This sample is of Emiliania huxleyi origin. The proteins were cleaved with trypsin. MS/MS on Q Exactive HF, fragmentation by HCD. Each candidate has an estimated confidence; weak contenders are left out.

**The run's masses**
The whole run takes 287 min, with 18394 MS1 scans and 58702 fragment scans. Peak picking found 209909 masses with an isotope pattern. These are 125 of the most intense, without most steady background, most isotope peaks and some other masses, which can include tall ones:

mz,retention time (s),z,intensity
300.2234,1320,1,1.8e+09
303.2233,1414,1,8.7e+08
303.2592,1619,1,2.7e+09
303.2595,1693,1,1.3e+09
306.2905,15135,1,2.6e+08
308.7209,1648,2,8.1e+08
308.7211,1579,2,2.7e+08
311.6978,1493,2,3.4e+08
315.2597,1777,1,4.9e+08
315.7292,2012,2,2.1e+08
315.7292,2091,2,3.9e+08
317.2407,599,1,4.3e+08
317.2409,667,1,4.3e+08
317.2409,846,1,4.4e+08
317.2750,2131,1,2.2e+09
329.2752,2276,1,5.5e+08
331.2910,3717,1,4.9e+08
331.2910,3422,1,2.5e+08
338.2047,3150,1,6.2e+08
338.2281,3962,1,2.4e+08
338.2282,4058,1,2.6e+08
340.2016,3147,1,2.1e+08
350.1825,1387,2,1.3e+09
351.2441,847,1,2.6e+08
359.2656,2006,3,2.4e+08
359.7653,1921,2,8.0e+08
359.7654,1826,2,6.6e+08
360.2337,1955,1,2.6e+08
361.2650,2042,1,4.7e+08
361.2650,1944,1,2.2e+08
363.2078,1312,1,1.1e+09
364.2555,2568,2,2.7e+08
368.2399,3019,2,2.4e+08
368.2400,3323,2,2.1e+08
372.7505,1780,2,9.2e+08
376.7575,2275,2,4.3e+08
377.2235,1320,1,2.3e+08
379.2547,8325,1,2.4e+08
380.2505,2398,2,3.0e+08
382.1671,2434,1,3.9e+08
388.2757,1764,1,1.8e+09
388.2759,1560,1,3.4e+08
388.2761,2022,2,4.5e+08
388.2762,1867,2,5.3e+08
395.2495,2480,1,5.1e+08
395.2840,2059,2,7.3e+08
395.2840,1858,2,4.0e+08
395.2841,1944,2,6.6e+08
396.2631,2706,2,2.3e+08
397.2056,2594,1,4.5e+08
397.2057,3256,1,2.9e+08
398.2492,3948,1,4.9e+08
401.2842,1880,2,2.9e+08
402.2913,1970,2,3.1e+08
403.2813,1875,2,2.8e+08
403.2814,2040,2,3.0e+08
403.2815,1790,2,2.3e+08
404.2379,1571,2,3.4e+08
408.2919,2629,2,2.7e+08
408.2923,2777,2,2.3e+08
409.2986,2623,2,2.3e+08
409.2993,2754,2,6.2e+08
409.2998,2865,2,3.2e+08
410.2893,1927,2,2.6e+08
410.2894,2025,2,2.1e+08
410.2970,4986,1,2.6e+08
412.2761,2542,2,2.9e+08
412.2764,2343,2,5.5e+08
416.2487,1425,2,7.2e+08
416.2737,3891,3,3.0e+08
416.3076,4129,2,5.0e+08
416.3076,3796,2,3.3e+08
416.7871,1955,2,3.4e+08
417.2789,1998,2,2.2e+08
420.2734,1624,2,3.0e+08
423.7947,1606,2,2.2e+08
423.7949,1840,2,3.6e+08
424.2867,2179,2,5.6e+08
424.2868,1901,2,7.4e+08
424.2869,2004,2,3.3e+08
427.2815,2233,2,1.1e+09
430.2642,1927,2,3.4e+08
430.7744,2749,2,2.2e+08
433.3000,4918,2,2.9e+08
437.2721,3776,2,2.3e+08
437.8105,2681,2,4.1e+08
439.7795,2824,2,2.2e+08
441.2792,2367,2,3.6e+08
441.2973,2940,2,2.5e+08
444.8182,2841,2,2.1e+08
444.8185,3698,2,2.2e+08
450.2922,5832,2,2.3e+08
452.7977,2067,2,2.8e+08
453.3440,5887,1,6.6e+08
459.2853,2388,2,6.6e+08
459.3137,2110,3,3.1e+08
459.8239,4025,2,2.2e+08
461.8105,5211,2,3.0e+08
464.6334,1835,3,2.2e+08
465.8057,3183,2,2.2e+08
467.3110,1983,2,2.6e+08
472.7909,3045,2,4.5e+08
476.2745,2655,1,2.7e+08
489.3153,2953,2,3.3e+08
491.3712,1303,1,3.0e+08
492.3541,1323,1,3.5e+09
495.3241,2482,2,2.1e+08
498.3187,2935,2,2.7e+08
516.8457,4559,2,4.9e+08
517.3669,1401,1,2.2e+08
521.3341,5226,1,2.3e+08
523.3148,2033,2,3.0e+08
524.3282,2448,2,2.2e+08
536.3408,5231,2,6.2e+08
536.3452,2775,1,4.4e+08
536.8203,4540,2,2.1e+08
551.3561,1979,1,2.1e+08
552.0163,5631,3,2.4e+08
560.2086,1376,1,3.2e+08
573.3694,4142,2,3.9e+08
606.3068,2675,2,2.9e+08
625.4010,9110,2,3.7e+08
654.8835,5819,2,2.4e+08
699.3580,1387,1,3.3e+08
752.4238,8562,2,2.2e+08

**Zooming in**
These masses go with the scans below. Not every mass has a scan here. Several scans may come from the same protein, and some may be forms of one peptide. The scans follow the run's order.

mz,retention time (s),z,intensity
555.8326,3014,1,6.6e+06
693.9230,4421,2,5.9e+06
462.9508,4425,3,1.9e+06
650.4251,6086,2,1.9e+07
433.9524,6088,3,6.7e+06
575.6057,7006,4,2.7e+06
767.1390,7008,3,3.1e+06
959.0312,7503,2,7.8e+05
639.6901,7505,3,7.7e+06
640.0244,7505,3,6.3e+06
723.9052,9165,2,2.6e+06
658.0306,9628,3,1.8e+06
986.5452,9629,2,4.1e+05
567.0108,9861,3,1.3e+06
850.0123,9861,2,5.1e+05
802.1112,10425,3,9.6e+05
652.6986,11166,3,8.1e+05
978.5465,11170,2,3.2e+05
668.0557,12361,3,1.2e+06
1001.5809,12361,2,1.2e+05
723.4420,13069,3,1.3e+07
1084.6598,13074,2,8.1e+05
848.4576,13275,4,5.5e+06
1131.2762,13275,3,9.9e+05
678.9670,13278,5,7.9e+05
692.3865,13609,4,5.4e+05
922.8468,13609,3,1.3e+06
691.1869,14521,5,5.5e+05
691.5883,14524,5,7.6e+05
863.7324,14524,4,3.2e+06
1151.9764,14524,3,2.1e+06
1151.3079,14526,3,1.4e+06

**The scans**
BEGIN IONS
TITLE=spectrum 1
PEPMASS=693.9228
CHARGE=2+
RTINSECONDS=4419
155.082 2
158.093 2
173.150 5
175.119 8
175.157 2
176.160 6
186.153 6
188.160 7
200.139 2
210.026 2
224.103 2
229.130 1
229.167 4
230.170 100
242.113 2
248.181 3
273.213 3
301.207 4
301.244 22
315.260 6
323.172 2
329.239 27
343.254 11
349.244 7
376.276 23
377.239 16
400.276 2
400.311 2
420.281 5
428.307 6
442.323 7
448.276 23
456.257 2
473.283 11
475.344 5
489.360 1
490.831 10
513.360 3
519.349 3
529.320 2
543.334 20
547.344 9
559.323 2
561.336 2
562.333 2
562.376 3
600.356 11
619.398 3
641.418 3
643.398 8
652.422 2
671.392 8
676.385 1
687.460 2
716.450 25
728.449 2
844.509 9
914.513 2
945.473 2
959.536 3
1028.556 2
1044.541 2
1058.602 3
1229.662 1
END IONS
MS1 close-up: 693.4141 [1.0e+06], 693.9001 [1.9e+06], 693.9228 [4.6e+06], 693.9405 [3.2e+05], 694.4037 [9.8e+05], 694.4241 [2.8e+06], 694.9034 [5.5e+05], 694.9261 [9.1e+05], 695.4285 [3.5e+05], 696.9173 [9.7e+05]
Best candidate: [+229.1629]-VVDGAPGSVK[+229.1629]
Assignment confidence: 99%
Peak annotations: 224.103 [PGS-H2O internal], 230.170 [tag ion], 242.113 [PGS internal], 301.244 [a1], 329.239 [b1], 376.276 [y1], 400.311 [a2], 428.307 [b2], 475.344 [y2], 543.334 [b3], 562.376 [y3], 600.356 [b4], 619.398 [y4], 643.398 [a5], 671.392 [b5], 716.450 [y5], 844.509 [y7], 959.536 [y8], 1058.602 [y9]

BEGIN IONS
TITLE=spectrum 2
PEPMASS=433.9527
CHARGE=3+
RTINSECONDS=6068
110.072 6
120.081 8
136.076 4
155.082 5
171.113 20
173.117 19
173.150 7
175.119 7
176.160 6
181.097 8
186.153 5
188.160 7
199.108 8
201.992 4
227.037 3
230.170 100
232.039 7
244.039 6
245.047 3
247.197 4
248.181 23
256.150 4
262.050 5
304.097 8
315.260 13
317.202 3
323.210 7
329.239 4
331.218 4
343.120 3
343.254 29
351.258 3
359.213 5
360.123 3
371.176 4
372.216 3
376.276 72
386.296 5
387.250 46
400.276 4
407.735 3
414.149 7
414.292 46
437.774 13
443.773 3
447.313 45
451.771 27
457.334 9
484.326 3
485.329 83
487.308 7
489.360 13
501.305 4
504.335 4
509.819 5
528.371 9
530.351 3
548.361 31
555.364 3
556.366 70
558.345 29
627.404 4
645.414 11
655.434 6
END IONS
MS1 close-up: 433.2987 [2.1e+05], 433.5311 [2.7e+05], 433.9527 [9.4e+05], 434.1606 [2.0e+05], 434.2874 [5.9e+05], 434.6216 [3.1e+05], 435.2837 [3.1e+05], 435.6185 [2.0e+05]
Best candidate: [+229.1629]-LAAAVPTAK[+229.1629]
Assignment confidence: 99%
Peak annotations: 171.113 [AV internal], 181.097 [PT-H2O internal], 199.108 [PT internal], 230.170 [tag ion], 315.260 [a1], 323.210 [y4++], 343.254 [b1], 376.276 [y1], 386.296 [a2], 414.292 [b2], 447.313 [y2], 457.334 [a3], 485.329 [b3], 528.371 [a4], 530.351 [y3-H2O], 548.361 [y3], 556.366 [b4], 627.404 [y4-H2O], 645.414 [y4], 655.434 [b5]

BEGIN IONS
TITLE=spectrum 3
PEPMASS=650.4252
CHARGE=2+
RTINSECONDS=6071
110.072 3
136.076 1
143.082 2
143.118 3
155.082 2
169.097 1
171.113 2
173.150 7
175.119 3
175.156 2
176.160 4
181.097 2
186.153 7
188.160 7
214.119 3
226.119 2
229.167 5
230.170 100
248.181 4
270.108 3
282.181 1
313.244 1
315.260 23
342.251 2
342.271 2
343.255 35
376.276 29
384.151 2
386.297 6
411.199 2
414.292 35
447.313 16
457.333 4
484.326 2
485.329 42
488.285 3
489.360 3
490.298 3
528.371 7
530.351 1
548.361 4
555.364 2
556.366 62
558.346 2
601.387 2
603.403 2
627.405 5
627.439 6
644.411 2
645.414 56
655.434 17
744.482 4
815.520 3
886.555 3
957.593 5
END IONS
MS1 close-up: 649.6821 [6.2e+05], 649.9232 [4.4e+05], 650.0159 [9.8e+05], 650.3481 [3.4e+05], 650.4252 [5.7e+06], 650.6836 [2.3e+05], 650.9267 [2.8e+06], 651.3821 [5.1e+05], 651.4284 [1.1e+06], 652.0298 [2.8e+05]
The same neutral mass as scan 2, at another charge and at about the same time. The peaks in common include that scan's b2, b3, b4, b5, y1, y2, y3 and y4.
Best candidate: [+229.1629]-LAAAVPTAK[+229.1629]
Assignment confidence: 99%
Peak annotations: 143.082 [AA internal], 143.118 [AV-CO internal], 171.113 [AV internal], 214.119 [AAA internal], 230.170 [tag ion], 315.260 [a1], 343.255 [b1], 376.276 [y1], 386.297 [a2], 414.292 [b2], 447.313 [y2], 457.333 [a3], 485.329 [b3], 528.371 [a4], 530.351 [y3-H2O], 548.361 [y3], 556.366 [b4], 627.405 [y4-H2O], 627.439 [a5], 645.414 [y4], 655.434 [b5], 744.482 [y5], 815.520 [y6], 886.555 [y7], 957.593 [y8]

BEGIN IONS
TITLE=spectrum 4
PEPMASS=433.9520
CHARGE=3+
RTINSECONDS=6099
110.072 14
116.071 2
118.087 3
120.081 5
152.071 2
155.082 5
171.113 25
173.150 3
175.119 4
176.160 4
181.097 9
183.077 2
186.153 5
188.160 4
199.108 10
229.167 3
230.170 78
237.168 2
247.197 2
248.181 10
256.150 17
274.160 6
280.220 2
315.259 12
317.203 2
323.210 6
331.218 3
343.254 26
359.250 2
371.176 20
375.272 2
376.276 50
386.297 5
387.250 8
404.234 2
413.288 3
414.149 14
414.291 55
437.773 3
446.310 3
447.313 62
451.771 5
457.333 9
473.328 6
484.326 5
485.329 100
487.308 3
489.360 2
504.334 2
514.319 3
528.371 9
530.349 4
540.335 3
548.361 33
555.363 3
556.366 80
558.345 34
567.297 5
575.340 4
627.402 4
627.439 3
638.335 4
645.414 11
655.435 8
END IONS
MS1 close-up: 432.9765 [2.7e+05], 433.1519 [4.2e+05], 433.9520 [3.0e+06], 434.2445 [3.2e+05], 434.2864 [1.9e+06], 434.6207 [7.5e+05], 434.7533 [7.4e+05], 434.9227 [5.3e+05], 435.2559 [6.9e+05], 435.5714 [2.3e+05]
Same neutral mass as scan 3, at another charge and at about the same time. Recurring here: that scan's b2, b3, b4, b5, y1, y2, y3 and y4.
Best candidate: [+229.1629]-LAAAVPTAK[+229.1629]
Assignment confidence: 99%
Peak annotations: 171.113 [AV internal], 181.097 [PT-H2O internal], 199.108 [PT internal], 230.170 [tag ion], 315.259 [a1], 323.210 [y4++], 343.254 [b1], 359.250 [y1-NH3], 376.276 [y1], 386.297 [a2], 414.291 [b2], 447.313 [y2], 457.333 [a3], 485.329 [b3], 528.371 [a4], 530.349 [y3-H2O], 548.361 [y3], 556.366 [b4], 627.402 [y4-H2O], 627.439 [a5], 645.414 [y4], 655.435 [b5]

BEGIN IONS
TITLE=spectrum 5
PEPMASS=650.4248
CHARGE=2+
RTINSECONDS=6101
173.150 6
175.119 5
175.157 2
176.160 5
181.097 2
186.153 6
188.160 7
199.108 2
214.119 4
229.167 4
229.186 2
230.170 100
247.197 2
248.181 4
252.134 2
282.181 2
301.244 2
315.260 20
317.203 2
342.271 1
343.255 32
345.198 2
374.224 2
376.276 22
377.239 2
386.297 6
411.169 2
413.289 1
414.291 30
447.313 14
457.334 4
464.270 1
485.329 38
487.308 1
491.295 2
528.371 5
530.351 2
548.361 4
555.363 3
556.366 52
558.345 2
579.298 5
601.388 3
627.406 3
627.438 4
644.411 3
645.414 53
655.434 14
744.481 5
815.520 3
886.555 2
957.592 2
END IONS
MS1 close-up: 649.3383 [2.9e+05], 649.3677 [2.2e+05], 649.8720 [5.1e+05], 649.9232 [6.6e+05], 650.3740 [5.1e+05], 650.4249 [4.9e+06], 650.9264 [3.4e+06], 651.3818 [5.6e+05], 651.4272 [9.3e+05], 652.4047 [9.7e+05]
Same precursor as scan 3. The peaks in common include scan 3's y1, y2, y3, y4, y5, y6, y7 and y8.
Best candidate: [+229.1629]-LAAAVPTAK[+229.1629]
Assignment confidence: 99%
Peak annotations: 181.097 [PT-H2O internal], 199.108 [PT internal], 214.119 [AAA internal], 230.170 [tag ion], 315.260 [a1], 343.255 [b1], 376.276 [y1], 386.297 [a2], 414.291 [b2], 447.313 [y2], 457.334 [a3], 485.329 [b3], 528.371 [a4], 530.351 [y3-H2O], 548.361 [y3], 556.366 [b4], 627.406 [y4-H2O], 627.438 [a5], 645.414 [y4], 655.434 [b5], 744.481 [y5], 815.520 [y6], 886.555 [y7], 957.592 [y8]

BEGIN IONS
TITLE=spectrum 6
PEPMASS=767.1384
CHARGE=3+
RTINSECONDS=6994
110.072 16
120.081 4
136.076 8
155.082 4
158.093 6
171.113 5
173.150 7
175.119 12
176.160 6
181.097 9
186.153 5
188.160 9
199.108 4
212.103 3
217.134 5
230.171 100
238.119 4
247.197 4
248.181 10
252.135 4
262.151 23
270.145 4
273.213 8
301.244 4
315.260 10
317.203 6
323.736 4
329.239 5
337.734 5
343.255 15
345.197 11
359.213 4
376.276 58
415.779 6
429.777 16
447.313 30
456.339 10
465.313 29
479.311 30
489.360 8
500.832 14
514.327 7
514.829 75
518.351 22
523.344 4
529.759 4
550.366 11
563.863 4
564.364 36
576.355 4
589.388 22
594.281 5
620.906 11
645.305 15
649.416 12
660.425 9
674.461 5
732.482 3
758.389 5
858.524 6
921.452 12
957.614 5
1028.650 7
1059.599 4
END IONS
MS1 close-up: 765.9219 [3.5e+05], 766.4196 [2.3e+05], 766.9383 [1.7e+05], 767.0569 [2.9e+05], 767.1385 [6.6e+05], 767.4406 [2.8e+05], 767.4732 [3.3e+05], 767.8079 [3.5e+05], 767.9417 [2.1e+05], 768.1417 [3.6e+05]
Best candidate: [+229.1629]-SK[+229.1629]PSVAVLGSGPTAAAAK[+229.1629]
Assignment confidence: 99%
Peak annotations: 155.082 [GP internal], 171.113 [VA internal], 181.097 [PT-H2O internal], 199.108 [PT internal], 230.171 [tag ion], 252.135 [PTA-H2O internal], 270.145 [PTA internal], 317.203 [b1], 337.734 [b2++], 376.276 [y1], 429.777 [b4++], 447.313 [y2], 479.311 [b5++], 514.829 [b6++], 518.351 [y3], 564.364 [b7++], 589.388 [y4], 620.906 [b8++], 649.416 [b9++], 660.425 [y5], 674.461 [b2], 858.524 [y7], 957.614 [b5], 1028.650 [b6], 1059.599 [y10]

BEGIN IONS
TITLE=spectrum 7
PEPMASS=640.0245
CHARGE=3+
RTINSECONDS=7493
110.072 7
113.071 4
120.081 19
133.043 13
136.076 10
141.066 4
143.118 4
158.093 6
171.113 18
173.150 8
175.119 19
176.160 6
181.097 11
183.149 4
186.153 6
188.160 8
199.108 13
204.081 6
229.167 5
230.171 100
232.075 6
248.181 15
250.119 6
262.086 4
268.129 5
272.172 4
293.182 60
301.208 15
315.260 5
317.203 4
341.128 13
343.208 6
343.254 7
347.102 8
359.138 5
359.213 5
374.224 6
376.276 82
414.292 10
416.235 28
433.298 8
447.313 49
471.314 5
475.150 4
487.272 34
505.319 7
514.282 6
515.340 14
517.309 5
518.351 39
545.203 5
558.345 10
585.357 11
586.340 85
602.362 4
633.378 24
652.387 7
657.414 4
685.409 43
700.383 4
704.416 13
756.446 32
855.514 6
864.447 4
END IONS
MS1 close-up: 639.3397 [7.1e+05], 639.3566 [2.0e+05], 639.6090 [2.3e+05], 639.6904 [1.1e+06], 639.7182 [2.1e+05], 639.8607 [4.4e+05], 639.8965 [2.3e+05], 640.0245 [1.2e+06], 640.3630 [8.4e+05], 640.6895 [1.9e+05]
Best candidate: [+229.1629]-ADAVVAVPTC[+57.0215]ADAAK[+229.1629] isolated at M+1
Assignment confidence: 99%
Peak annotations: 133.043 [imm(C(cam))], 143.118 [AV-CO internal], 171.113 [AV internal], 181.097 [PT-H2O internal], 199.108 [PT internal], 204.081 [C[+57.0215]A-CO internal], 230.171 [tag ion], 232.075 [C[+57.0215]A internal], 262.086 [TC[+57.0215] internal], 301.208 [b1], 341.128 [PTC[+57.0215]-H2O internal], 347.102 [C[+57.0215]AD internal], 359.138 [PTC[+57.0215] internal], 376.276 [y1], 416.235 [b2], 447.313 [y2], 487.272 [b3], 518.351 [y3], 545.203 [PTC[+57.0215]AD internal], 558.345 [a4], 586.340 [b4], 633.378 [y4], 657.414 [a5], 685.409 [b5], 704.416 [y5], 756.446 [b6], 855.514 [b7], 864.447 [y6]

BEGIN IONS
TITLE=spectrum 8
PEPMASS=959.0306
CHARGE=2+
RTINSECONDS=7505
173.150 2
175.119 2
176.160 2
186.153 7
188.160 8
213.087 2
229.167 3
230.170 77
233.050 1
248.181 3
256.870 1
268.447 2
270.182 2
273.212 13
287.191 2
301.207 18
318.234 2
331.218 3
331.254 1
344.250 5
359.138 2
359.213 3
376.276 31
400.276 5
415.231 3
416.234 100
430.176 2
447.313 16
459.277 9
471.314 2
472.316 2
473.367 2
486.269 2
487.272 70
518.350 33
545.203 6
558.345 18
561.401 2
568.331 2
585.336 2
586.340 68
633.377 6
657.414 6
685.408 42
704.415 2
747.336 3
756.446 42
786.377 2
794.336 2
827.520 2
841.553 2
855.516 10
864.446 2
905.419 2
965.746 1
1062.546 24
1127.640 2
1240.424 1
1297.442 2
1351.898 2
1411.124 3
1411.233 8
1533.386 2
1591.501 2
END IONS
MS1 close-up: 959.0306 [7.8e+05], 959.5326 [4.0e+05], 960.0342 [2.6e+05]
Best candidate: [+229.1629]-ADAVVAVPTC[+57.0215]ADAAK[+229.1629]
Assignment confidence: 99%
Peak annotations: 230.170 [tag ion], 270.182 [AVV internal], 273.212 [a1], 301.207 [b1], 359.138 [PTC[+57.0215] internal], 376.276 [y1], 416.234 [b2], 430.176 [PTC[+57.0215]A internal], 447.313 [y2], 459.277 [a3], 487.272 [b3], 518.350 [y3], 545.203 [PTC[+57.0215]AD internal], 558.345 [a4], 568.331 [b4-H2O], 586.340 [b4], 633.377 [y4], 657.414 [a5], 685.408 [b5], 704.415 [y5], 756.446 [b6], 827.520 [a7], 855.516 [b7], 864.446 [y6], 1062.546 [y8]

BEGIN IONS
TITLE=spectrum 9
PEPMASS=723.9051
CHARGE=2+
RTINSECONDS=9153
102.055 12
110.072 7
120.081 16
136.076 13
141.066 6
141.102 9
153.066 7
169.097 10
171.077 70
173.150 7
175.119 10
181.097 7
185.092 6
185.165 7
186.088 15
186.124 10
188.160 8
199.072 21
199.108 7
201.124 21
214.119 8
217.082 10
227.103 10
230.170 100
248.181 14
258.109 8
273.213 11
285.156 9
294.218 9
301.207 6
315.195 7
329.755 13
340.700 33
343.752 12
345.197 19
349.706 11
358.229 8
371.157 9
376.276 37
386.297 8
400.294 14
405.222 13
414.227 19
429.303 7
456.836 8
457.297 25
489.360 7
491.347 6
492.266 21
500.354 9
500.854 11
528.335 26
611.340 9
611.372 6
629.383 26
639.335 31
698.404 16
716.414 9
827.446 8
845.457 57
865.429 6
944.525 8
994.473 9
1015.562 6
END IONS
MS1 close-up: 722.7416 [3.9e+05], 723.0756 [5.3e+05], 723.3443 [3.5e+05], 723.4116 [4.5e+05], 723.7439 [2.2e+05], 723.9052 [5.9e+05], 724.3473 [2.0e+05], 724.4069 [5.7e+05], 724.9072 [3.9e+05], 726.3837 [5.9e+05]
Best candidate: [+229.1629]-AGVATSEVANVIS
Assignment confidence: 99%
Peak annotations: 102.055 [imm(E)], 201.124 [y2-H2O], 230.170 [tag ion], 273.213 [a1], 285.156 [VAN internal], 301.207 [b1], 358.229 [b2], 429.303 [a3], 457.297 [b3], 528.335 [b4], 611.372 [b5-H2O], 629.383 [b5], 698.404 [b6-H2O], 716.414 [b6], 827.446 [b7-H2O], 845.457 [b7], 944.525 [b8], 1015.562 [b9]

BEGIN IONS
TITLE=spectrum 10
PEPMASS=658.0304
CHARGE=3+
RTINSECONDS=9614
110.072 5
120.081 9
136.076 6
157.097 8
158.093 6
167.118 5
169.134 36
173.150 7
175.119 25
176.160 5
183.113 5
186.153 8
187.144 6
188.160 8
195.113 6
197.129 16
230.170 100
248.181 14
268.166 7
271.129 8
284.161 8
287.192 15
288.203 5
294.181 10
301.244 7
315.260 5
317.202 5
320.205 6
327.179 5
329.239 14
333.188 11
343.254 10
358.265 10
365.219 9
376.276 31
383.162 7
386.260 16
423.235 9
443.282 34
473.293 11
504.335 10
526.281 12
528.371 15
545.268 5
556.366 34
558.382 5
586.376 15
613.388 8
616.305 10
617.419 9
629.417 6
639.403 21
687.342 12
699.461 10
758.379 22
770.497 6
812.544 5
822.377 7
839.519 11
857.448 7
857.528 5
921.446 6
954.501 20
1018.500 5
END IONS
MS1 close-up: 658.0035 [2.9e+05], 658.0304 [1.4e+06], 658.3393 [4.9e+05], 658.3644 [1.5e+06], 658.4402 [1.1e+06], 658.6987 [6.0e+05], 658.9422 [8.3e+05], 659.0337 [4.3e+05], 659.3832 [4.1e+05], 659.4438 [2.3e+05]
Best candidate: [+229.1629]-VGGITLSPPVAAAM[+15.9949]EASR
Assignment confidence: 99%
Peak annotations: 158.093 [y1-NH3], 175.119 [y1], 230.170 [tag ion], 268.166 [PVA internal], 294.181 [PPV internal], 301.244 [a1], 329.239 [b1], 333.188 [y3], 358.265 [a2], 365.219 [PPVA internal], 386.260 [b2], 443.282 [b3], 528.371 [a4], 545.268 [y5-CH4SO], 556.366 [b4], 616.305 [y6-CH4SO], 639.403 [b5-H2O], 687.342 [y7-CH4SO], 758.379 [y8-CH4SO], 770.497 [b6], 822.377 [y8], 839.519 [b7-H2O], 857.448 [y9-CH4SO], 857.528 [b7], 921.446 [y9], 954.501 [y10-CH4SO], 1018.500 [y10]

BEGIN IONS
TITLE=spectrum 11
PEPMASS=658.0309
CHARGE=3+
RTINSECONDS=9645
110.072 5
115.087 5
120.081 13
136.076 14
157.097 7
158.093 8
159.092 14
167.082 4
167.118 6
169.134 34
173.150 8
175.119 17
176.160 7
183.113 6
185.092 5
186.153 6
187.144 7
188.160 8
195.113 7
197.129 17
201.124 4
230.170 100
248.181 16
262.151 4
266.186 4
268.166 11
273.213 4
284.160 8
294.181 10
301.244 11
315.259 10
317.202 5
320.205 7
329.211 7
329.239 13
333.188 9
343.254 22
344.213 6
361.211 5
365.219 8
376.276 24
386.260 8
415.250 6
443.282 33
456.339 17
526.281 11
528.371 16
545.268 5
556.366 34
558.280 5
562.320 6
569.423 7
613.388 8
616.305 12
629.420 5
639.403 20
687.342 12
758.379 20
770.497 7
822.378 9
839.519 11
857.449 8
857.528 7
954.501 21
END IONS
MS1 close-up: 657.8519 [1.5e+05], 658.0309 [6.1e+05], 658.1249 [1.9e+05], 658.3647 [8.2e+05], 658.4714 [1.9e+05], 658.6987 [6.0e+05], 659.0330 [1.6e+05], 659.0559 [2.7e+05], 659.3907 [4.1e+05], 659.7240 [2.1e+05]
The same precursor as scan 10. The peaks in common include scan 10's b2, b3, b4, b6, b7, y1, y3 and y8.
Best candidate: [+229.1629]-VGGITLSPPVAAAM[+15.9949]EASR
Assignment confidence: 99%
Peak annotations: 158.093 [y1-NH3], 175.119 [y1], 230.170 [tag ion], 262.151 [y2], 268.166 [PVA internal], 294.181 [PPV internal], 301.244 [a1], 329.239 [b1], 333.188 [y3], 365.219 [PPVA internal], 386.260 [b2], 443.282 [b3], 526.281 [y11-CH4SO++], 528.371 [a4], 545.268 [y5-CH4SO], 556.366 [b4], 558.280 [y11++], 616.305 [y6-CH4SO], 639.403 [b5-H2O], 687.342 [y7-CH4SO], 758.379 [y8-CH4SO], 770.497 [b6], 822.378 [y8], 839.519 [b7-H2O], 857.449 [y9-CH4SO], 857.528 [b7], 954.501 [y10-CH4SO]

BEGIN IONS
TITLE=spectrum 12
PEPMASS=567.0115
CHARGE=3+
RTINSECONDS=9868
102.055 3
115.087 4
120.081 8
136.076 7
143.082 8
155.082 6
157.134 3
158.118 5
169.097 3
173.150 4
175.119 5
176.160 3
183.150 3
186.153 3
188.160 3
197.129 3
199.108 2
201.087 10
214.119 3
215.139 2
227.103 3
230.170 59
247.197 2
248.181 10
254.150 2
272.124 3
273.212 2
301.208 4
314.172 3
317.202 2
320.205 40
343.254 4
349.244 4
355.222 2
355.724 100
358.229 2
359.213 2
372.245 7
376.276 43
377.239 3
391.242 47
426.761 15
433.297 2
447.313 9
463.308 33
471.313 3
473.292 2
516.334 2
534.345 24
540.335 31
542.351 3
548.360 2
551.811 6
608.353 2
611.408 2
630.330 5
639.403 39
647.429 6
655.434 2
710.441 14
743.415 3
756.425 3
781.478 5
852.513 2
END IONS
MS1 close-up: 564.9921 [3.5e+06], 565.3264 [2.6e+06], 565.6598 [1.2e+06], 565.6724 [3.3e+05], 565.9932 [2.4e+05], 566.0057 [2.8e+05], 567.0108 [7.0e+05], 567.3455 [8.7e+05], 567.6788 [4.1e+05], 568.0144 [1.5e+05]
Best candidate: [+229.1629]-AAPAVAAAAELASK[+229.1629]
Assignment confidence: 99%
Peak annotations: 102.055 [imm(E)], 214.119 [AAA internal], 230.170 [tag ion], 272.124 [AAE internal], 273.212 [a1], 301.208 [b1], 314.172 [AEL internal], 372.245 [b2], 376.276 [y1], 463.308 [y2], 516.334 [y3-H2O], 534.345 [y3], 540.335 [b4], 611.408 [a5], 639.403 [b5], 647.429 [y4], 710.441 [b6], 781.478 [b7], 852.513 [b8]

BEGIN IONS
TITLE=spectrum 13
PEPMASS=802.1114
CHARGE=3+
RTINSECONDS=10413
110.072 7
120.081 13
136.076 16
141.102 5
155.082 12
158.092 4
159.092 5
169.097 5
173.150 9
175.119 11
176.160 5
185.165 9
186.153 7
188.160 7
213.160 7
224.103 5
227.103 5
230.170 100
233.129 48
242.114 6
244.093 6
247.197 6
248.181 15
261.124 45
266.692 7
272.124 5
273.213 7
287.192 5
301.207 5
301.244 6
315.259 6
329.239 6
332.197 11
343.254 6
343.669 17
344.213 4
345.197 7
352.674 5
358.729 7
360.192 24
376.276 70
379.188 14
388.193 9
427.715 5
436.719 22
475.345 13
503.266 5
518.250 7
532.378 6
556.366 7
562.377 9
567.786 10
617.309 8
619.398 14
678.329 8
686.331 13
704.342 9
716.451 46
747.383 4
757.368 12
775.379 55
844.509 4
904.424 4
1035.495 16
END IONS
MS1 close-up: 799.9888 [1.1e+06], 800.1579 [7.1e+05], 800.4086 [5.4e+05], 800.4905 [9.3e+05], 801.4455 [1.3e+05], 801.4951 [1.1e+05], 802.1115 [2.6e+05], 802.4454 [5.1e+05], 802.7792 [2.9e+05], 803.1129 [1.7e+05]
Against scan 1, the neutral mass is about 1017.48 Da heavier. Shared peaks include scan 1's y1, y2, y3, y4, y5 and y7.
Best candidate: [+229.1629]-DSANSAPYVLVVDGAPGSVK[+229.1629]
Assignment confidence: 99%
Peak annotations: 136.076 [imm(Y)], 224.103 [PGS-H2O internal], 230.170 [tag ion], 242.114 [PGS internal], 244.093 [DGA internal], 272.124 [VDG internal], 345.197 [b1], 358.729 [y5++], 360.192 [PYV internal], 376.276 [y1], 475.345 [y2], 503.266 [b3], 562.377 [y3], 617.309 [b4], 619.398 [y4], 686.331 [b5-H2O], 704.342 [b5], 716.451 [y5], 747.383 [a6], 757.368 [b6-H2O], 775.379 [b6], 844.509 [y7], 1035.495 [b8]

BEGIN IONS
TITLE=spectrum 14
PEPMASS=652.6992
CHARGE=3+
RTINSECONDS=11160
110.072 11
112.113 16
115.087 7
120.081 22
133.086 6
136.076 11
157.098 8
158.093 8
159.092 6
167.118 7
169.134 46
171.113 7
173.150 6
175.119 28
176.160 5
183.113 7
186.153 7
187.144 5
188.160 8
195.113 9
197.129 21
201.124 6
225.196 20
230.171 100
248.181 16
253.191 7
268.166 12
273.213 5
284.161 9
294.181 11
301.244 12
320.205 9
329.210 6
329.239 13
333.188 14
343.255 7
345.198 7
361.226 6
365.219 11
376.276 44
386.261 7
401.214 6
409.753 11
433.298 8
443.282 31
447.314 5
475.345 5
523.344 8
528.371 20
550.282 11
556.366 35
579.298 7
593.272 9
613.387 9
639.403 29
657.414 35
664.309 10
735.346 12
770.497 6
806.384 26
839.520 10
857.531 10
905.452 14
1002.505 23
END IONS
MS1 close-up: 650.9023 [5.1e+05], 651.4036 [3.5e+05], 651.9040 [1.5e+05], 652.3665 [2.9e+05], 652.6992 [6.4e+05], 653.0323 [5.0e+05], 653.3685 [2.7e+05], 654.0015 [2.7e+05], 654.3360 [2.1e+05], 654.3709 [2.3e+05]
Compared with scan 10, the neutral mass is about 15.99 Da lighter. Shared peaks include that scan's b1, b2, b3, b4, b6, b7, y1 and y3. Shifted by that mass: that scan's y8 to 806.384, y9 to 905.452, y10 to 1002.505.
Best candidate: [+229.1629]-VGGITLSPPVAAAMEASR
Assignment confidence: 99%
Peak annotations: 158.093 [y1-NH3], 175.119 [y1], 230.171 [tag ion], 268.166 [PVA internal], 294.181 [PPV internal], 301.244 [a1], 329.239 [b1], 333.188 [y3], 365.219 [PPVA internal], 386.261 [b2], 443.282 [b3], 528.371 [a4], 550.282 [y11++], 556.366 [b4], 593.272 [y5], 639.403 [b5-H2O], 657.414 [b5], 664.309 [y6], 735.346 [y7], 770.497 [b6], 806.384 [y8], 839.520 [b7-H2O], 857.531 [b7], 905.452 [y9], 1002.505 [y10]

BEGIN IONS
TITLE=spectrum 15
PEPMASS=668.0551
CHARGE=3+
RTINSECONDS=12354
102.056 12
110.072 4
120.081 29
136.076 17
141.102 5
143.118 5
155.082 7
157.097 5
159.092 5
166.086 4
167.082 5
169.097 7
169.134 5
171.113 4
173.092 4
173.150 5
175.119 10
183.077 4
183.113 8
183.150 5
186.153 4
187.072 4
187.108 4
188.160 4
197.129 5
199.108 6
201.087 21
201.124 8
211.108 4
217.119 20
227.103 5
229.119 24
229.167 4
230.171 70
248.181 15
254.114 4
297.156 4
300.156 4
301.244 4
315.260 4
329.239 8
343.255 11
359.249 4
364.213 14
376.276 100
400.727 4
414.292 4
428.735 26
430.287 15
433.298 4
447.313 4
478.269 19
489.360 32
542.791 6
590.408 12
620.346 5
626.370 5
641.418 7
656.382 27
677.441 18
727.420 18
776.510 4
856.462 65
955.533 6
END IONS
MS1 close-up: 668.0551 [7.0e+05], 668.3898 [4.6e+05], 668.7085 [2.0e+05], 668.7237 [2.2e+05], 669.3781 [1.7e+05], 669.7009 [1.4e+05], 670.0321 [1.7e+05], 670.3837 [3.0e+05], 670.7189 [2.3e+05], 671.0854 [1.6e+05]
Best candidate: [+229.1629]-VTPEAEVEAAVSTIK[+229.1629]
Assignment confidence: 99%
Peak annotations: 102.056 [imm(E)], 143.118 [AV-CO internal], 169.097 [VS-H2O internal], 171.113 [AV internal], 173.092 [EA-CO internal], 183.077 [EA-H2O internal], 187.108 [VS internal], 199.108 [TP internal], 201.087 [EA internal], 201.124 [EV-CO internal], 211.108 [EV-H2O internal], 227.103 [PE internal], 229.119 [EV internal], 230.171 [tag ion], 300.156 [AEV internal], 301.244 [a1], 329.239 [b1], 359.249 [y1-NH3], 376.276 [y1], 430.287 [b2], 489.360 [y2], 590.408 [y3], 656.382 [b4], 677.441 [y4], 727.420 [b5], 776.510 [y5], 856.462 [b6], 955.533 [b7]

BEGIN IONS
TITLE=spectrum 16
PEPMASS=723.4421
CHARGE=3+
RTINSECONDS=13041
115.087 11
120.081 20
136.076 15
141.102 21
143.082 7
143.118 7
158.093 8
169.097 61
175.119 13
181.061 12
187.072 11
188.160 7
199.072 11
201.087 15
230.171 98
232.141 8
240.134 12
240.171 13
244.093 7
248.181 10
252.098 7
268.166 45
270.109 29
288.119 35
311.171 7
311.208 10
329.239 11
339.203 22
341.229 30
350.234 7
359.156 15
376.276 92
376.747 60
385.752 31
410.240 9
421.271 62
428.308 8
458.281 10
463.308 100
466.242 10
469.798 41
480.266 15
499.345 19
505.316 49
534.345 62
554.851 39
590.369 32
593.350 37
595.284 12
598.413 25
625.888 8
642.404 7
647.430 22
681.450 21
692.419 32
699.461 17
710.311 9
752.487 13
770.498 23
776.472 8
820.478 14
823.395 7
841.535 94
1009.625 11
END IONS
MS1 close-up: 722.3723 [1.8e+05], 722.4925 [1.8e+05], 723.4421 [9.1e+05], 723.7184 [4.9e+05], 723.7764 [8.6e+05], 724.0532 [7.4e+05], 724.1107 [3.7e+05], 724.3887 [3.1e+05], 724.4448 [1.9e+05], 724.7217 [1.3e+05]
Compared with scan 12, this peptide measures about 469.29 Da heavier. Shared peaks include scan 12's y1, y2, y3 and y4. Moved by the same mass: scan 12's b1 to 770.498 (b6 here), b2 to 841.535 (b7 here), b4 to 1009.625 (b9 here).
Best candidate: [+229.1629]-VVAVTAAPAVAAAAELASK[+229.1629]
Assignment confidence: 99%
Peak annotations: 230.171 [tag ion], 240.134 [AAP internal], 268.166 [PAV internal], 311.171 [AAPA internal], 329.239 [b1], 339.203 [APAV internal], 376.276 [y1], 410.240 [PAVAA internal], 428.308 [b2], 463.308 [y2], 499.345 [b3], 534.345 [y3], 598.413 [b4], 647.430 [y4], 681.450 [b5-H2O], 699.461 [b5], 752.487 [b6-H2O], 770.498 [b6], 776.472 [y5], 841.535 [b7], 1009.625 [b9]
Probably mixed in: [+229.1629]-SYLVQGGEAVIIDEFSGR, charge 3, m/z 723.72; its peaks: 175.119 [y1], 232.141 [y2], 466.242 [y4], 480.266 [b2], 593.350 [b3], 595.284 [y5], 692.419 [b4], 710.311 [y6], 820.478 [b5], 823.395 [y7]

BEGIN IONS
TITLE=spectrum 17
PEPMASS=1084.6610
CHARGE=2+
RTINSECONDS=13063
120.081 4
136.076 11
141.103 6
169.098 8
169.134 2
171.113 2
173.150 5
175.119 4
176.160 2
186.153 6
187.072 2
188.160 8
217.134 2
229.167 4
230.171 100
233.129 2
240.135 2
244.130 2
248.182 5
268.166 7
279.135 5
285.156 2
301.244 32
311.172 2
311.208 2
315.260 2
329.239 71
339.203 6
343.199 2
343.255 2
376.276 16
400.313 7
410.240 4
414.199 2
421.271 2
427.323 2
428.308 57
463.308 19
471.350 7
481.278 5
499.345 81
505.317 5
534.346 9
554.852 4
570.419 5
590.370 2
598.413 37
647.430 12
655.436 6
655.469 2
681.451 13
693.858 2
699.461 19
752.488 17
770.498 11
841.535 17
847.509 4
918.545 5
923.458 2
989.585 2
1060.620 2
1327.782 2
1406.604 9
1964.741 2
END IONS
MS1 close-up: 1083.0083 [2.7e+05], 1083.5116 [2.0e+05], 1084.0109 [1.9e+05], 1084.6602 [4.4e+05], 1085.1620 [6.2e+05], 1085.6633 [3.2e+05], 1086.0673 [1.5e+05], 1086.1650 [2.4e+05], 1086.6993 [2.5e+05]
The same neutral mass as scan 16, in a different charge state and at about the same time. The peaks in common include scan 16's b4, b5, b6, b7, y1, y2, y3 and y4.
Best candidate: [+229.1629]-VVAVTAAPAVAAAAELASK[+229.1629]
Assignment confidence: 99%
Peak annotations: 141.103 [AP-CO internal], 169.098 [AP internal], 171.113 [VA internal], 230.171 [tag ion], 240.135 [AAP internal], 244.130 [TAA internal], 268.166 [PAV internal], 285.156 [AAAA internal], 301.244 [a1], 311.172 [AAPA internal], 329.239 [b1], 339.203 [APAV internal], 343.199 [AVTA internal], 376.276 [y1], 400.313 [a2], 410.240 [PAVAA internal], 428.308 [b2], 463.308 [y2], 471.350 [a3], 481.278 [PAVAAA internal], 499.345 [b3], 534.346 [y3], 570.419 [a4], 598.413 [b4], 647.430 [y4], 681.451 [b5-H2O], 699.461 [b5], 752.488 [b6-H2O], 770.498 [b6], 841.535 [b7], 847.509 [y6], 918.545 [y7], 989.585 [y8], 1060.620 [y9], 1327.782 [y12]

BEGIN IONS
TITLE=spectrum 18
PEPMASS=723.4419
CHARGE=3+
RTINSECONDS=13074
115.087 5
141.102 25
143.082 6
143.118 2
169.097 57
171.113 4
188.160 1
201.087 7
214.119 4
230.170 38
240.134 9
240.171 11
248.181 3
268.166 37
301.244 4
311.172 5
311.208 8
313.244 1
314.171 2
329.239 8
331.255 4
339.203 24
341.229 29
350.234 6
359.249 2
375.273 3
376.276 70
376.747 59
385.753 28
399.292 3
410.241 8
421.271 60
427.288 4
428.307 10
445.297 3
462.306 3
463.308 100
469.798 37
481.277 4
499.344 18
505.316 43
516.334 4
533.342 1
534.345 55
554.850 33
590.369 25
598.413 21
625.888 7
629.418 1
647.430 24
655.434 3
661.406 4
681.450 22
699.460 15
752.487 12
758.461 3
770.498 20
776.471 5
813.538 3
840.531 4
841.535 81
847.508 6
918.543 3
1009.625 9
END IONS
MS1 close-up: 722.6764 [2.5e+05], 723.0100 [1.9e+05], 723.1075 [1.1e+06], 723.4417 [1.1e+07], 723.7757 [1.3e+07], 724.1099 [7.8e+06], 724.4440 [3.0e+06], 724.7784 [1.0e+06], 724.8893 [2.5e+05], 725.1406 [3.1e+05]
The same precursor as scan 16. The peaks in common include that scan's b6, b7, b9, y1, y2, y3, y4 and y5.
Best candidate: [+229.1629]-VVAVTAAPAVAAAAELASK[+229.1629]
Assignment confidence: 99%
Peak annotations: 115.087 [AA-CO internal], 141.102 [AP-CO internal], 143.082 [AA internal], 143.118 [VA-CO internal], 169.097 [AP internal], 171.113 [VA internal], 201.087 [AE internal], 214.119 [AAA internal], 230.170 [tag ion], 240.134 [AAP internal], 268.166 [PAV internal], 301.244 [a1], 311.172 [AAPA internal], 314.171 [AEL internal], 329.239 [b1], 339.203 [APAV internal], 359.249 [y1-NH3], 376.276 [y1], 410.241 [PAVAA internal], 428.307 [b2], 445.297 [y2-H2O], 463.308 [y2], 481.277 [PAVAAA internal], 499.344 [b3], 516.334 [y3-H2O], 534.345 [y3], 598.413 [b4], 629.418 [y4-H2O], 647.430 [y4], 681.450 [b5-H2O], 699.460 [b5], 752.487 [b6-H2O], 758.461 [y5-H2O], 770.498 [b6], 776.471 [y5], 813.538 [a7], 841.535 [b7], 847.508 [y6], 918.543 [y7], 1009.625 [b9]

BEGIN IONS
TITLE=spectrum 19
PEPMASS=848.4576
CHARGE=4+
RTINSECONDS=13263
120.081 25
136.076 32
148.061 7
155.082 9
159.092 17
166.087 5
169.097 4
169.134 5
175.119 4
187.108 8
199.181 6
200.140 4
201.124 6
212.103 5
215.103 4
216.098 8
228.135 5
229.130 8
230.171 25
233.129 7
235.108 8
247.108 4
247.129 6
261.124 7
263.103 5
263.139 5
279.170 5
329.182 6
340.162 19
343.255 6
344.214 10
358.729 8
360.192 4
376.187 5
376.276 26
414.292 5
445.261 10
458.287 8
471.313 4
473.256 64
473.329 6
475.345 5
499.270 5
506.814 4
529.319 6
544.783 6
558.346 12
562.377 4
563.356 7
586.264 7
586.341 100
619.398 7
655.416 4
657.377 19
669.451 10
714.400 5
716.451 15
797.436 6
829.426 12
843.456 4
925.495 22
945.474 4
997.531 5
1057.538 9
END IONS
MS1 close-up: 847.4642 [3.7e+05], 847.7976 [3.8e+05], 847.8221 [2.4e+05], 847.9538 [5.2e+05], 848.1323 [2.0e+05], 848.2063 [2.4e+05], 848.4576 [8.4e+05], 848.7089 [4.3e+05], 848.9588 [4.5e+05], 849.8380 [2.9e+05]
Best candidate: [+229.1629]-AAVGEWATVTDSANSAPYVLVVDGAPGSVK[+229.1629] isolated at M+1
Assignment confidence: 90%
Peak annotations: 136.076 [imm(Y)], 159.092 [imm(W)], 228.135 [AVG internal], 230.171 [tag ion], 358.729 [y5++], 360.192 [PYV internal], 376.276 [y1], 471.313 [b3], 475.345 [y2], 562.377 [y3], 619.398 [y4], 657.377 [b5], 716.451 [y5], 843.456 [b6], 997.531 [b8-H2O]

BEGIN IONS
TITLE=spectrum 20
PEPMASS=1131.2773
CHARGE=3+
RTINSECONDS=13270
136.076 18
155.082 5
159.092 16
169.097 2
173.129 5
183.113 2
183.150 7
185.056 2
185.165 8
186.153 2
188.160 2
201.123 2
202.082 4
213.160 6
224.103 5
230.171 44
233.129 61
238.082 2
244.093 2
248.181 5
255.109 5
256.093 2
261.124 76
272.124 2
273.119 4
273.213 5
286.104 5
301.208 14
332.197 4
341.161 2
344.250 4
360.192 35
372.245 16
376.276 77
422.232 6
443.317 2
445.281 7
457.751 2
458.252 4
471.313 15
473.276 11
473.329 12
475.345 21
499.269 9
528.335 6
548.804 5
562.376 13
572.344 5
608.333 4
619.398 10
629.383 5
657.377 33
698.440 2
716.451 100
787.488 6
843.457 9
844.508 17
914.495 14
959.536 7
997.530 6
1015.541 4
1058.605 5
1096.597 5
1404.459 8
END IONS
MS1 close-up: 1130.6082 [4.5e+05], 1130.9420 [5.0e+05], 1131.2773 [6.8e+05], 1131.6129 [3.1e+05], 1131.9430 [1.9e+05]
Best candidate: [+229.1629]-AAVGEWATVTDSANSAPYVLVVDGAPGSVK[+229.1629] isolated at M+2
Assignment confidence: 98%
Peak annotations: 136.076 [imm(Y)], 155.082 [PG internal], 159.092 [imm(W)], 169.097 [AP internal], 173.129 [TV-CO internal], 183.113 [TV-H2O internal], 185.165 [VL-CO internal], 201.123 [TV internal], 202.082 [NS internal], 213.160 [VL internal], 230.171 [tag ion], 233.129 [PY-CO internal], 244.093 [DGA internal], 255.109 [SAN-H2O internal], 261.124 [PY internal], 272.124 [VDG internal], 273.119 [SAN internal], 273.213 [a1], 301.208 [b1], 344.250 [a2], 360.192 [PYV internal], 372.245 [b2], 376.276 [y1], 443.317 [a3], 471.313 [b3], 473.276 [PYVL internal], 475.345 [y2], 528.335 [b4], 562.376 [y3], 572.344 [PYVLV internal], 619.398 [y4], 629.383 [a5], 657.377 [b5], 698.440 [y5-H2O], 716.451 [y5], 787.488 [y6], 843.457 [b6], 844.508 [y7], 914.495 [b7], 959.536 [y8], 997.530 [b8-H2O], 1015.541 [b8], 1058.605 [y9], 1096.597 [b9-H2O]

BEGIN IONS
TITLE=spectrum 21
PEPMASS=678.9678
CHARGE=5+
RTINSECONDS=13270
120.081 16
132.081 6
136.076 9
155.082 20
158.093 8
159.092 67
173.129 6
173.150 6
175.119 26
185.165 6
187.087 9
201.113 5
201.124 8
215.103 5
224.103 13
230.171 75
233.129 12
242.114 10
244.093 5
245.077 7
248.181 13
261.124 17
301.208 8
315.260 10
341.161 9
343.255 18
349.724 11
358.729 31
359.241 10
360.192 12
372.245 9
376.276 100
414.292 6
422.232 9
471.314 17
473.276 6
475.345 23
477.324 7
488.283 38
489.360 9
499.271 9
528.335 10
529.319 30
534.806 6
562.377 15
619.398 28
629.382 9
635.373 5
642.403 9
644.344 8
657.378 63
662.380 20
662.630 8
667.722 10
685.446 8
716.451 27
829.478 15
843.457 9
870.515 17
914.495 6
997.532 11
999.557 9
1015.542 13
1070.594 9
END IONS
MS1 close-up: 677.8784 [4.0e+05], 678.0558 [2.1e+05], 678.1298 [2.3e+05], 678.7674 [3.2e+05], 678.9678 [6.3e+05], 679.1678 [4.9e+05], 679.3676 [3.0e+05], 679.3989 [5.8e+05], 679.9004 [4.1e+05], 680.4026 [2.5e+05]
Best candidate: [+229.1629]-AAVGEWATVTDSANSAPYVLVVDGAPGSVK[+229.1629] isolated at M+1
Assignment confidence: 90%
Peak annotations: 136.076 [imm(Y)], 155.082 [PG internal], 159.092 [imm(W)], 173.129 [TV-CO internal], 201.124 [TV internal], 215.103 [VD internal], 224.103 [PGS-H2O internal], 230.171 [tag ion], 233.129 [PY-CO internal], 242.114 [PGS internal], 244.093 [DGA internal], 261.124 [PY internal], 301.208 [b1], 349.724 [y5-H2O++], 358.729 [y5++], 360.192 [PYV internal], 372.245 [b2], 376.276 [y1], 471.314 [b3], 473.276 [PYVL internal], 475.345 [y2], 528.335 [b4], 562.377 [y3], 619.398 [y4], 629.382 [a5], 657.378 [b5], 716.451 [y5], 843.457 [b6], 914.495 [b7], 997.532 [b8-H2O], 1015.542 [b8]

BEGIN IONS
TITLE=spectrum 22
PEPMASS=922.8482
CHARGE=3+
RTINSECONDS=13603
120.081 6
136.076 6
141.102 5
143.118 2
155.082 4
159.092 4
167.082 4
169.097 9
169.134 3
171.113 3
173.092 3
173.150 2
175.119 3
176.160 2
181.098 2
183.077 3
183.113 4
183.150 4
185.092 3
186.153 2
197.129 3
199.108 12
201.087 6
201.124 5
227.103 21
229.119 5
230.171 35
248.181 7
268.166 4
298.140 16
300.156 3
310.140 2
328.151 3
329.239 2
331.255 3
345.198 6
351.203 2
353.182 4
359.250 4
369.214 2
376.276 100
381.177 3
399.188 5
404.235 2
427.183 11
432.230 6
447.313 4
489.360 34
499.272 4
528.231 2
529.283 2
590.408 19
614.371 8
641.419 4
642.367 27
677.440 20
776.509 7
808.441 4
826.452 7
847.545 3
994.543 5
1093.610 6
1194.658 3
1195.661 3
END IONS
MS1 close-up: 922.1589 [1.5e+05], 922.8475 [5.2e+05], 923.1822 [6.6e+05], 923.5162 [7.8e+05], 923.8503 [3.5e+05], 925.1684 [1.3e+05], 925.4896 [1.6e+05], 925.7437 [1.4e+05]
Against scan 15, the neutral mass is about 764.38 Da heavier. Shared peaks include scan 15's y1, y2, y3, y4 and y5. Moved by the same mass: that scan's b1 to 1093.610 (b9 here), b2 to 1194.658 (b10 here).
Best candidate: [+229.1629]-DSPLPSPAVTPEAEVEAAVSTIK[+229.1629]
Assignment confidence: 99%
Peak annotations: 141.102 [PA-CO internal], 143.118 [AV-CO internal], 167.082 [SP-H2O internal], 169.097 [PA internal], 171.113 [AV internal], 173.092 [EA-CO internal], 181.098 [TP-H2O internal], 183.077 [EA-H2O internal], 183.113 [VT-H2O internal], 185.092 [SP internal], 199.108 [TP internal], 201.087 [EA internal], 201.124 [VT internal], 227.103 [PE internal], 229.119 [EV internal], 230.171 [tag ion], 268.166 [PAV internal], 298.140 [PEA internal], 300.156 [AEV internal], 310.140 [TPE-H2O internal], 328.151 [TPE internal], 345.198 [b1], 353.182 [PSPA internal], 359.250 [y1-NH3], 369.214 [PAVT internal], 376.276 [y1], 399.188 [TPEA internal], 404.235 [a2], 427.183 [PEAE internal], 432.230 [b2], 489.360 [y2], 529.283 [b3], 590.408 [y3], 614.371 [a4], 642.367 [b4], 677.440 [y4], 776.509 [y5], 808.441 [b6-H2O], 826.452 [b6], 847.545 [y6], 994.543 [b8], 1093.610 [b9], 1194.658 [b10], 1195.661 [b10 isotope]

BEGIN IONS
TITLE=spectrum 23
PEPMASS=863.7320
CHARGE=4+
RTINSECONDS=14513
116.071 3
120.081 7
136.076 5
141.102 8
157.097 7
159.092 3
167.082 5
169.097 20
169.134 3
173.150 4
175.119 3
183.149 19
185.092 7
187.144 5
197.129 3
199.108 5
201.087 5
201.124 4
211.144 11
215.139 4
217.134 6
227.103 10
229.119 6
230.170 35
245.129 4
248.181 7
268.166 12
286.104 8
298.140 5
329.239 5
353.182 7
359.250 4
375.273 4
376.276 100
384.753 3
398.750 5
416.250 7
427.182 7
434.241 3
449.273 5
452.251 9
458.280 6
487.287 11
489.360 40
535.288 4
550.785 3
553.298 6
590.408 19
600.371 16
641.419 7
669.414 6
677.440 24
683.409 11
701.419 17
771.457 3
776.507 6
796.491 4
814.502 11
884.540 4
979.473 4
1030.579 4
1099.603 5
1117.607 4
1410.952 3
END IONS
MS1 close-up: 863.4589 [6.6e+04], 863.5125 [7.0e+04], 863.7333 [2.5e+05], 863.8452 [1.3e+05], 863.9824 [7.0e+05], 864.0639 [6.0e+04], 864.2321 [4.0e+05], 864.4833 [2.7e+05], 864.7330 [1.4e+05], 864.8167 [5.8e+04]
Compared with scan 22, this peptide measures about 685.38 Da heavier. Recurring here: that scan's y1, y2, y3, y4 and y5. Moved by the same mass: that scan's b1 to 1030.579 (b7 here), b2 to 1117.607 (b8 here).
Best candidate: [+229.1629]-WALTITDSPLPSPAVTPEAEVEAAVSTIK[+229.1629]
Assignment confidence: 90%
Peak annotations: 141.102 [PA-CO internal], 157.097 [SP-CO internal], 159.092 [imm(W)], 167.082 [SP-H2O internal], 169.097 [PA internal], 183.149 [PL-CO internal], 185.092 [SP internal], 187.144 [LT-CO internal], 197.129 [LT-H2O internal], 199.108 [TP internal], 201.087 [EA internal], 201.124 [VT internal], 211.144 [PL internal], 215.139 [LT internal], 227.103 [PE internal], 229.119 [EV internal], 230.170 [tag ion], 268.166 [PAV internal], 298.140 [PEA internal], 353.182 [PSPA internal], 359.250 [y1-NH3], 376.276 [y1], 416.250 [b1], 427.182 [PEAE internal], 452.251 [PSPAV internal], 487.287 [b2], 489.360 [y2], 553.298 [PSPAVT internal], 590.408 [y3], 600.371 [b3], 677.440 [y4], 683.409 [b4-H2O], 701.419 [b4], 776.507 [y5], 796.491 [b5-H2O], 814.502 [b5], 1030.579 [b7], 1099.603 [b8-H2O], 1117.607 [b8]

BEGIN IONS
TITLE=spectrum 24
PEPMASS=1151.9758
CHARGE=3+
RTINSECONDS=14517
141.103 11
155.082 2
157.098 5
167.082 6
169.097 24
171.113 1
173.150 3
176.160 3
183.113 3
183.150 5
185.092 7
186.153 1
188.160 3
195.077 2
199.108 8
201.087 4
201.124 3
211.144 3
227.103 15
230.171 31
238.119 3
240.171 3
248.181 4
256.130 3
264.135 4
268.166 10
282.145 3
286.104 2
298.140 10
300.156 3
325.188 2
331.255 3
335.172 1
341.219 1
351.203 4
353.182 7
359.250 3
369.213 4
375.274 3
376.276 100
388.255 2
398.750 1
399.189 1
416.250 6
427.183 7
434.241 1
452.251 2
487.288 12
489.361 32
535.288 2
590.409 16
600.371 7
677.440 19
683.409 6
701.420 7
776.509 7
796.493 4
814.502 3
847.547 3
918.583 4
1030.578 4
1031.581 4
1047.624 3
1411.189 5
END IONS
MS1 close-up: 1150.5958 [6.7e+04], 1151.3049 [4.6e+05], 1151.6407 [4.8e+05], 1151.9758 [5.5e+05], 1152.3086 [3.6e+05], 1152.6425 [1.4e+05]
Best candidate: [+229.1629]-WALTITDSPLPSPAVTPEAEVEAAVSTIK[+229.1629] isolated at M+2
Assignment confidence: 99%
Peak annotations: 141.103 [PA-CO internal], 157.098 [SP-CO internal], 167.082 [SP-H2O internal], 169.097 [PA internal], 171.113 [AV internal], 183.113 [VT-H2O internal], 183.150 [PL-CO internal], 185.092 [SP internal], 199.108 [TP internal], 201.087 [EA internal], 201.124 [VT internal], 211.144 [PL internal], 227.103 [PE internal], 230.171 [tag ion], 238.119 [SPA-H2O internal], 256.130 [SPA internal], 264.135 [PSP-H2O internal], 268.166 [PAV internal], 282.145 [PSP internal], 298.140 [PEA internal], 300.156 [AEV internal], 353.182 [PSPA internal], 359.250 [y1-NH3], 369.213 [PAVT internal], 376.276 [y1], 388.255 [a1], 399.189 [TPEA internal], 416.250 [b1], 427.183 [PEAE internal], 452.251 [PSPAV internal], 487.288 [b2], 489.361 [y2], 590.409 [y3], 600.371 [b3], 677.440 [y4], 683.409 [b4-H2O], 701.420 [b4], 776.509 [y5], 796.493 [b5-H2O], 814.502 [b5], 847.547 [y6], 918.583 [y7], 1030.578 [b7], 1031.581 [b7 isotope], 1047.624 [y8]

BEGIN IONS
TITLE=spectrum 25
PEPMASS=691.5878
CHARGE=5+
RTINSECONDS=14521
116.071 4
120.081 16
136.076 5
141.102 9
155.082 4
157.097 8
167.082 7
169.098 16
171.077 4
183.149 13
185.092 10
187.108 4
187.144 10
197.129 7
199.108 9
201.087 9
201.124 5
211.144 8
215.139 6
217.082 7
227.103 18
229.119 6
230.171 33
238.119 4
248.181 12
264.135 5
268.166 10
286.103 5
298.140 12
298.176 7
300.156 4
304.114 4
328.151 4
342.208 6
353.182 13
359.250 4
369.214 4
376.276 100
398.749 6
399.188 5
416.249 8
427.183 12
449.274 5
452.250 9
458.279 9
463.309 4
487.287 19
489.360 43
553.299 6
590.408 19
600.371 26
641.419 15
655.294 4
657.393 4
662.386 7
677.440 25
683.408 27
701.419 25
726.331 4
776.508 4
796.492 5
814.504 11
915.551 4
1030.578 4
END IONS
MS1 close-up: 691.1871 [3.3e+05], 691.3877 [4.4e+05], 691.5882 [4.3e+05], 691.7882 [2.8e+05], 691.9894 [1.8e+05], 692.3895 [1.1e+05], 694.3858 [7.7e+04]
Best candidate: [+229.1629]-WALTITDSPLPSPAVTPEAEVEAAVSTIK[+229.1629] isolated at M+2
Assignment confidence: 90%
Peak annotations: 141.102 [PA-CO internal], 157.097 [SP-CO internal], 167.082 [SP-H2O internal], 169.098 [PA internal], 183.149 [PL-CO internal], 185.092 [SP internal], 187.108 [VS internal], 187.144 [LT-CO internal], 197.129 [LT-H2O internal], 199.108 [TP internal], 201.087 [EA internal], 201.124 [VT internal], 211.144 [PL internal], 215.139 [LT internal], 217.082 [TD internal], 227.103 [PE internal], 229.119 [EV internal], 230.171 [tag ion], 268.166 [PAV internal], 286.103 [TDS-H2O internal], 298.140 [PEA internal], 298.176 [SPL internal], 300.156 [AEV internal], 304.114 [TDS internal], 328.151 [TPE internal], 353.182 [PSPA internal], 359.250 [y1-NH3], 369.214 [PAVT internal], 376.276 [y1], 399.188 [TPEA internal], 416.249 [b1], 427.183 [PEAE internal], 452.250 [PSPAV internal], 487.287 [b2], 489.360 [y2], 553.299 [PSPAVT internal], 590.408 [y3], 600.371 [b3], 655.294 [PEAEVE internal], 677.440 [y4], 683.408 [b4-H2O], 701.419 [b4], 776.508 [y5], 796.492 [b5-H2O], 814.504 [b5], 915.551 [b6], 1030.578 [b7]

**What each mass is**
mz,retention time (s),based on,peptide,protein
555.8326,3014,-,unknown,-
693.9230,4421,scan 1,[+229.1629]-VVDGAPGSVK[+229.1629],Uncharacterized protein (A0A7S3SQC7)
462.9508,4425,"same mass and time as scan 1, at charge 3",[+229.1629]-VVDGAPGSVK[+229.1629],Uncharacterized protein (A0A7S3SQC7)
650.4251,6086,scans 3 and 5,[+229.1629]-LAAAVPTAK[+229.1629],Uncharacterized protein (A0A7S3SQC7)
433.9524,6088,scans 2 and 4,[+229.1629]-LAAAVPTAK[+229.1629],Uncharacterized protein (A0A7S3SQC7)
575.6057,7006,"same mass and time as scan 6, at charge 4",[+229.1629]-SK[+229.1629]PSVAVLGSGPTAAAAK[+229.1629],Uncharacterized protein (A0A7S3SQC7)
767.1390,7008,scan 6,[+229.1629]-SK[+229.1629]PSVAVLGSGPTAAAAK[+229.1629],Uncharacterized protein (A0A7S3SQC7)
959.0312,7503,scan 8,[+229.1629]-ADAVVAVPTC[+57.0215]ADAAK[+229.1629],Uncharacterized protein (A0A7S3SQC7)
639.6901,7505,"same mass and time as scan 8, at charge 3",[+229.1629]-ADAVVAVPTC[+57.0215]ADAAK[+229.1629],Uncharacterized protein (A0A7S3SQC7)
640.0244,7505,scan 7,[+229.1629]-ADAVVAVPTC[+57.0215]ADAAK[+229.1629] isolated at M+1,Uncharacterized protein (A0A7S3SQC7)
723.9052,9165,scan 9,[+229.1629]-AGVATSEVANVIS,Uncharacterized protein (A0A7S3SQC7)
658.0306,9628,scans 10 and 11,[+229.1629]-VGGITLSPPVAAAM[+15.9949]EASR,Uncharacterized protein (A0A7S3SQC7)
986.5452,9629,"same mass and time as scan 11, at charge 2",[+229.1629]-VGGITLSPPVAAAM[+15.9949]EASR,Uncharacterized protein (A0A7S3SQC7)
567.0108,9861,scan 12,[+229.1629]-AAPAVAAAAELASK[+229.1629],Uncharacterized protein (A0A7S3SQC7)
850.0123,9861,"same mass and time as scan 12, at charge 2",[+229.1629]-AAPAVAAAAELASK[+229.1629],Uncharacterized protein (A0A7S3SQC7)
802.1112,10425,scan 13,[+229.1629]-DSANSAPYVLVVDGAPGSVK[+229.1629],Uncharacterized protein (A0A7S3SQC7)
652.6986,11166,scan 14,[+229.1629]-VGGITLSPPVAAAMEASR,Uncharacterized protein (A0A7S3SQC7)
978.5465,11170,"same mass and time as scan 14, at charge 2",[+229.1629]-VGGITLSPPVAAAMEASR,Uncharacterized protein (A0A7S3SQC7)
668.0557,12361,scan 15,[+229.1629]-VTPEAEVEAAVSTIK[+229.1629],Uncharacterized protein (A0A7S3SQC7)
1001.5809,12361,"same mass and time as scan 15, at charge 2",[+229.1629]-VTPEAEVEAAVSTIK[+229.1629],Uncharacterized protein (A0A7S3SQC7)
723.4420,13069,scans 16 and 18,[+229.1629]-VVAVTAAPAVAAAAELASK[+229.1629],Uncharacterized protein (A0A7S3SQC7)
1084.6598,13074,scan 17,[+229.1629]-VVAVTAAPAVAAAAELASK[+229.1629],Uncharacterized protein (A0A7S3SQC7)
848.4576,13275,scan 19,[+229.1629]-AAVGEWATVTDSANSAPYVLVVDGAPGSVK[+229.1629] isolated at M+1,Uncharacterized protein (A0A7S3SQC7)
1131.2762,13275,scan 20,[+229.1629]-AAVGEWATVTDSANSAPYVLVVDGAPGSVK[+229.1629] isolated at M+2,Uncharacterized protein (A0A7S3SQC7)
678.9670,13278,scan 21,[+229.1629]-AAVGEWATVTDSANSAPYVLVVDGAPGSVK[+229.1629] isolated at M+1,Uncharacterized protein (A0A7S3SQC7)
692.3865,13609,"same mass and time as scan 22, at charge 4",[+229.1629]-DSPLPSPAVTPEAEVEAAVSTIK[+229.1629],Uncharacterized protein (A0A7S3SQC7)
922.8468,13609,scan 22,[+229.1629]-DSPLPSPAVTPEAEVEAAVSTIK[+229.1629],Uncharacterized protein (A0A7S3SQC7)
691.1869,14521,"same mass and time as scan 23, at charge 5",[+229.1629]-WALTITDSPLPSPAVTPEAEVEAAVSTIK[+229.1629],Uncharacterized protein (A0A7S3SQC7)
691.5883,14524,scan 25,[+229.1629]-WALTITDSPLPSPAVTPEAEVEAAVSTIK[+229.1629] isolated at M+2,Uncharacterized protein (A0A7S3SQC7)
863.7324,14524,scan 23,[+229.1629]-WALTITDSPLPSPAVTPEAEVEAAVSTIK[+229.1629],Uncharacterized protein (A0A7S3SQC7)
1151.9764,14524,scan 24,[+229.1629]-WALTITDSPLPSPAVTPEAEVEAAVSTIK[+229.1629] isolated at M+2,Uncharacterized protein (A0A7S3SQC7)
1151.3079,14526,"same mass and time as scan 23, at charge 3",[+229.1629]-WALTITDSPLPSPAVTPEAEVEAAVSTIK[+229.1629],Uncharacterized protein (A0A7S3SQC7)

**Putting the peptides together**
- Scans 1, 2, 3, 4, 5, 6, 7, 8, 9, 10, 11, 12, 13, 14, 15, 16, 17, 18, 19, 20, 21, 22, 23, 24 and 25: 13 peptides of Uncharacterized protein (EHUX00137_LOCUS24962, A0A7S3SQC7). These scans cover residues 42-145, 162-190 and 233-250 of its 256 residues.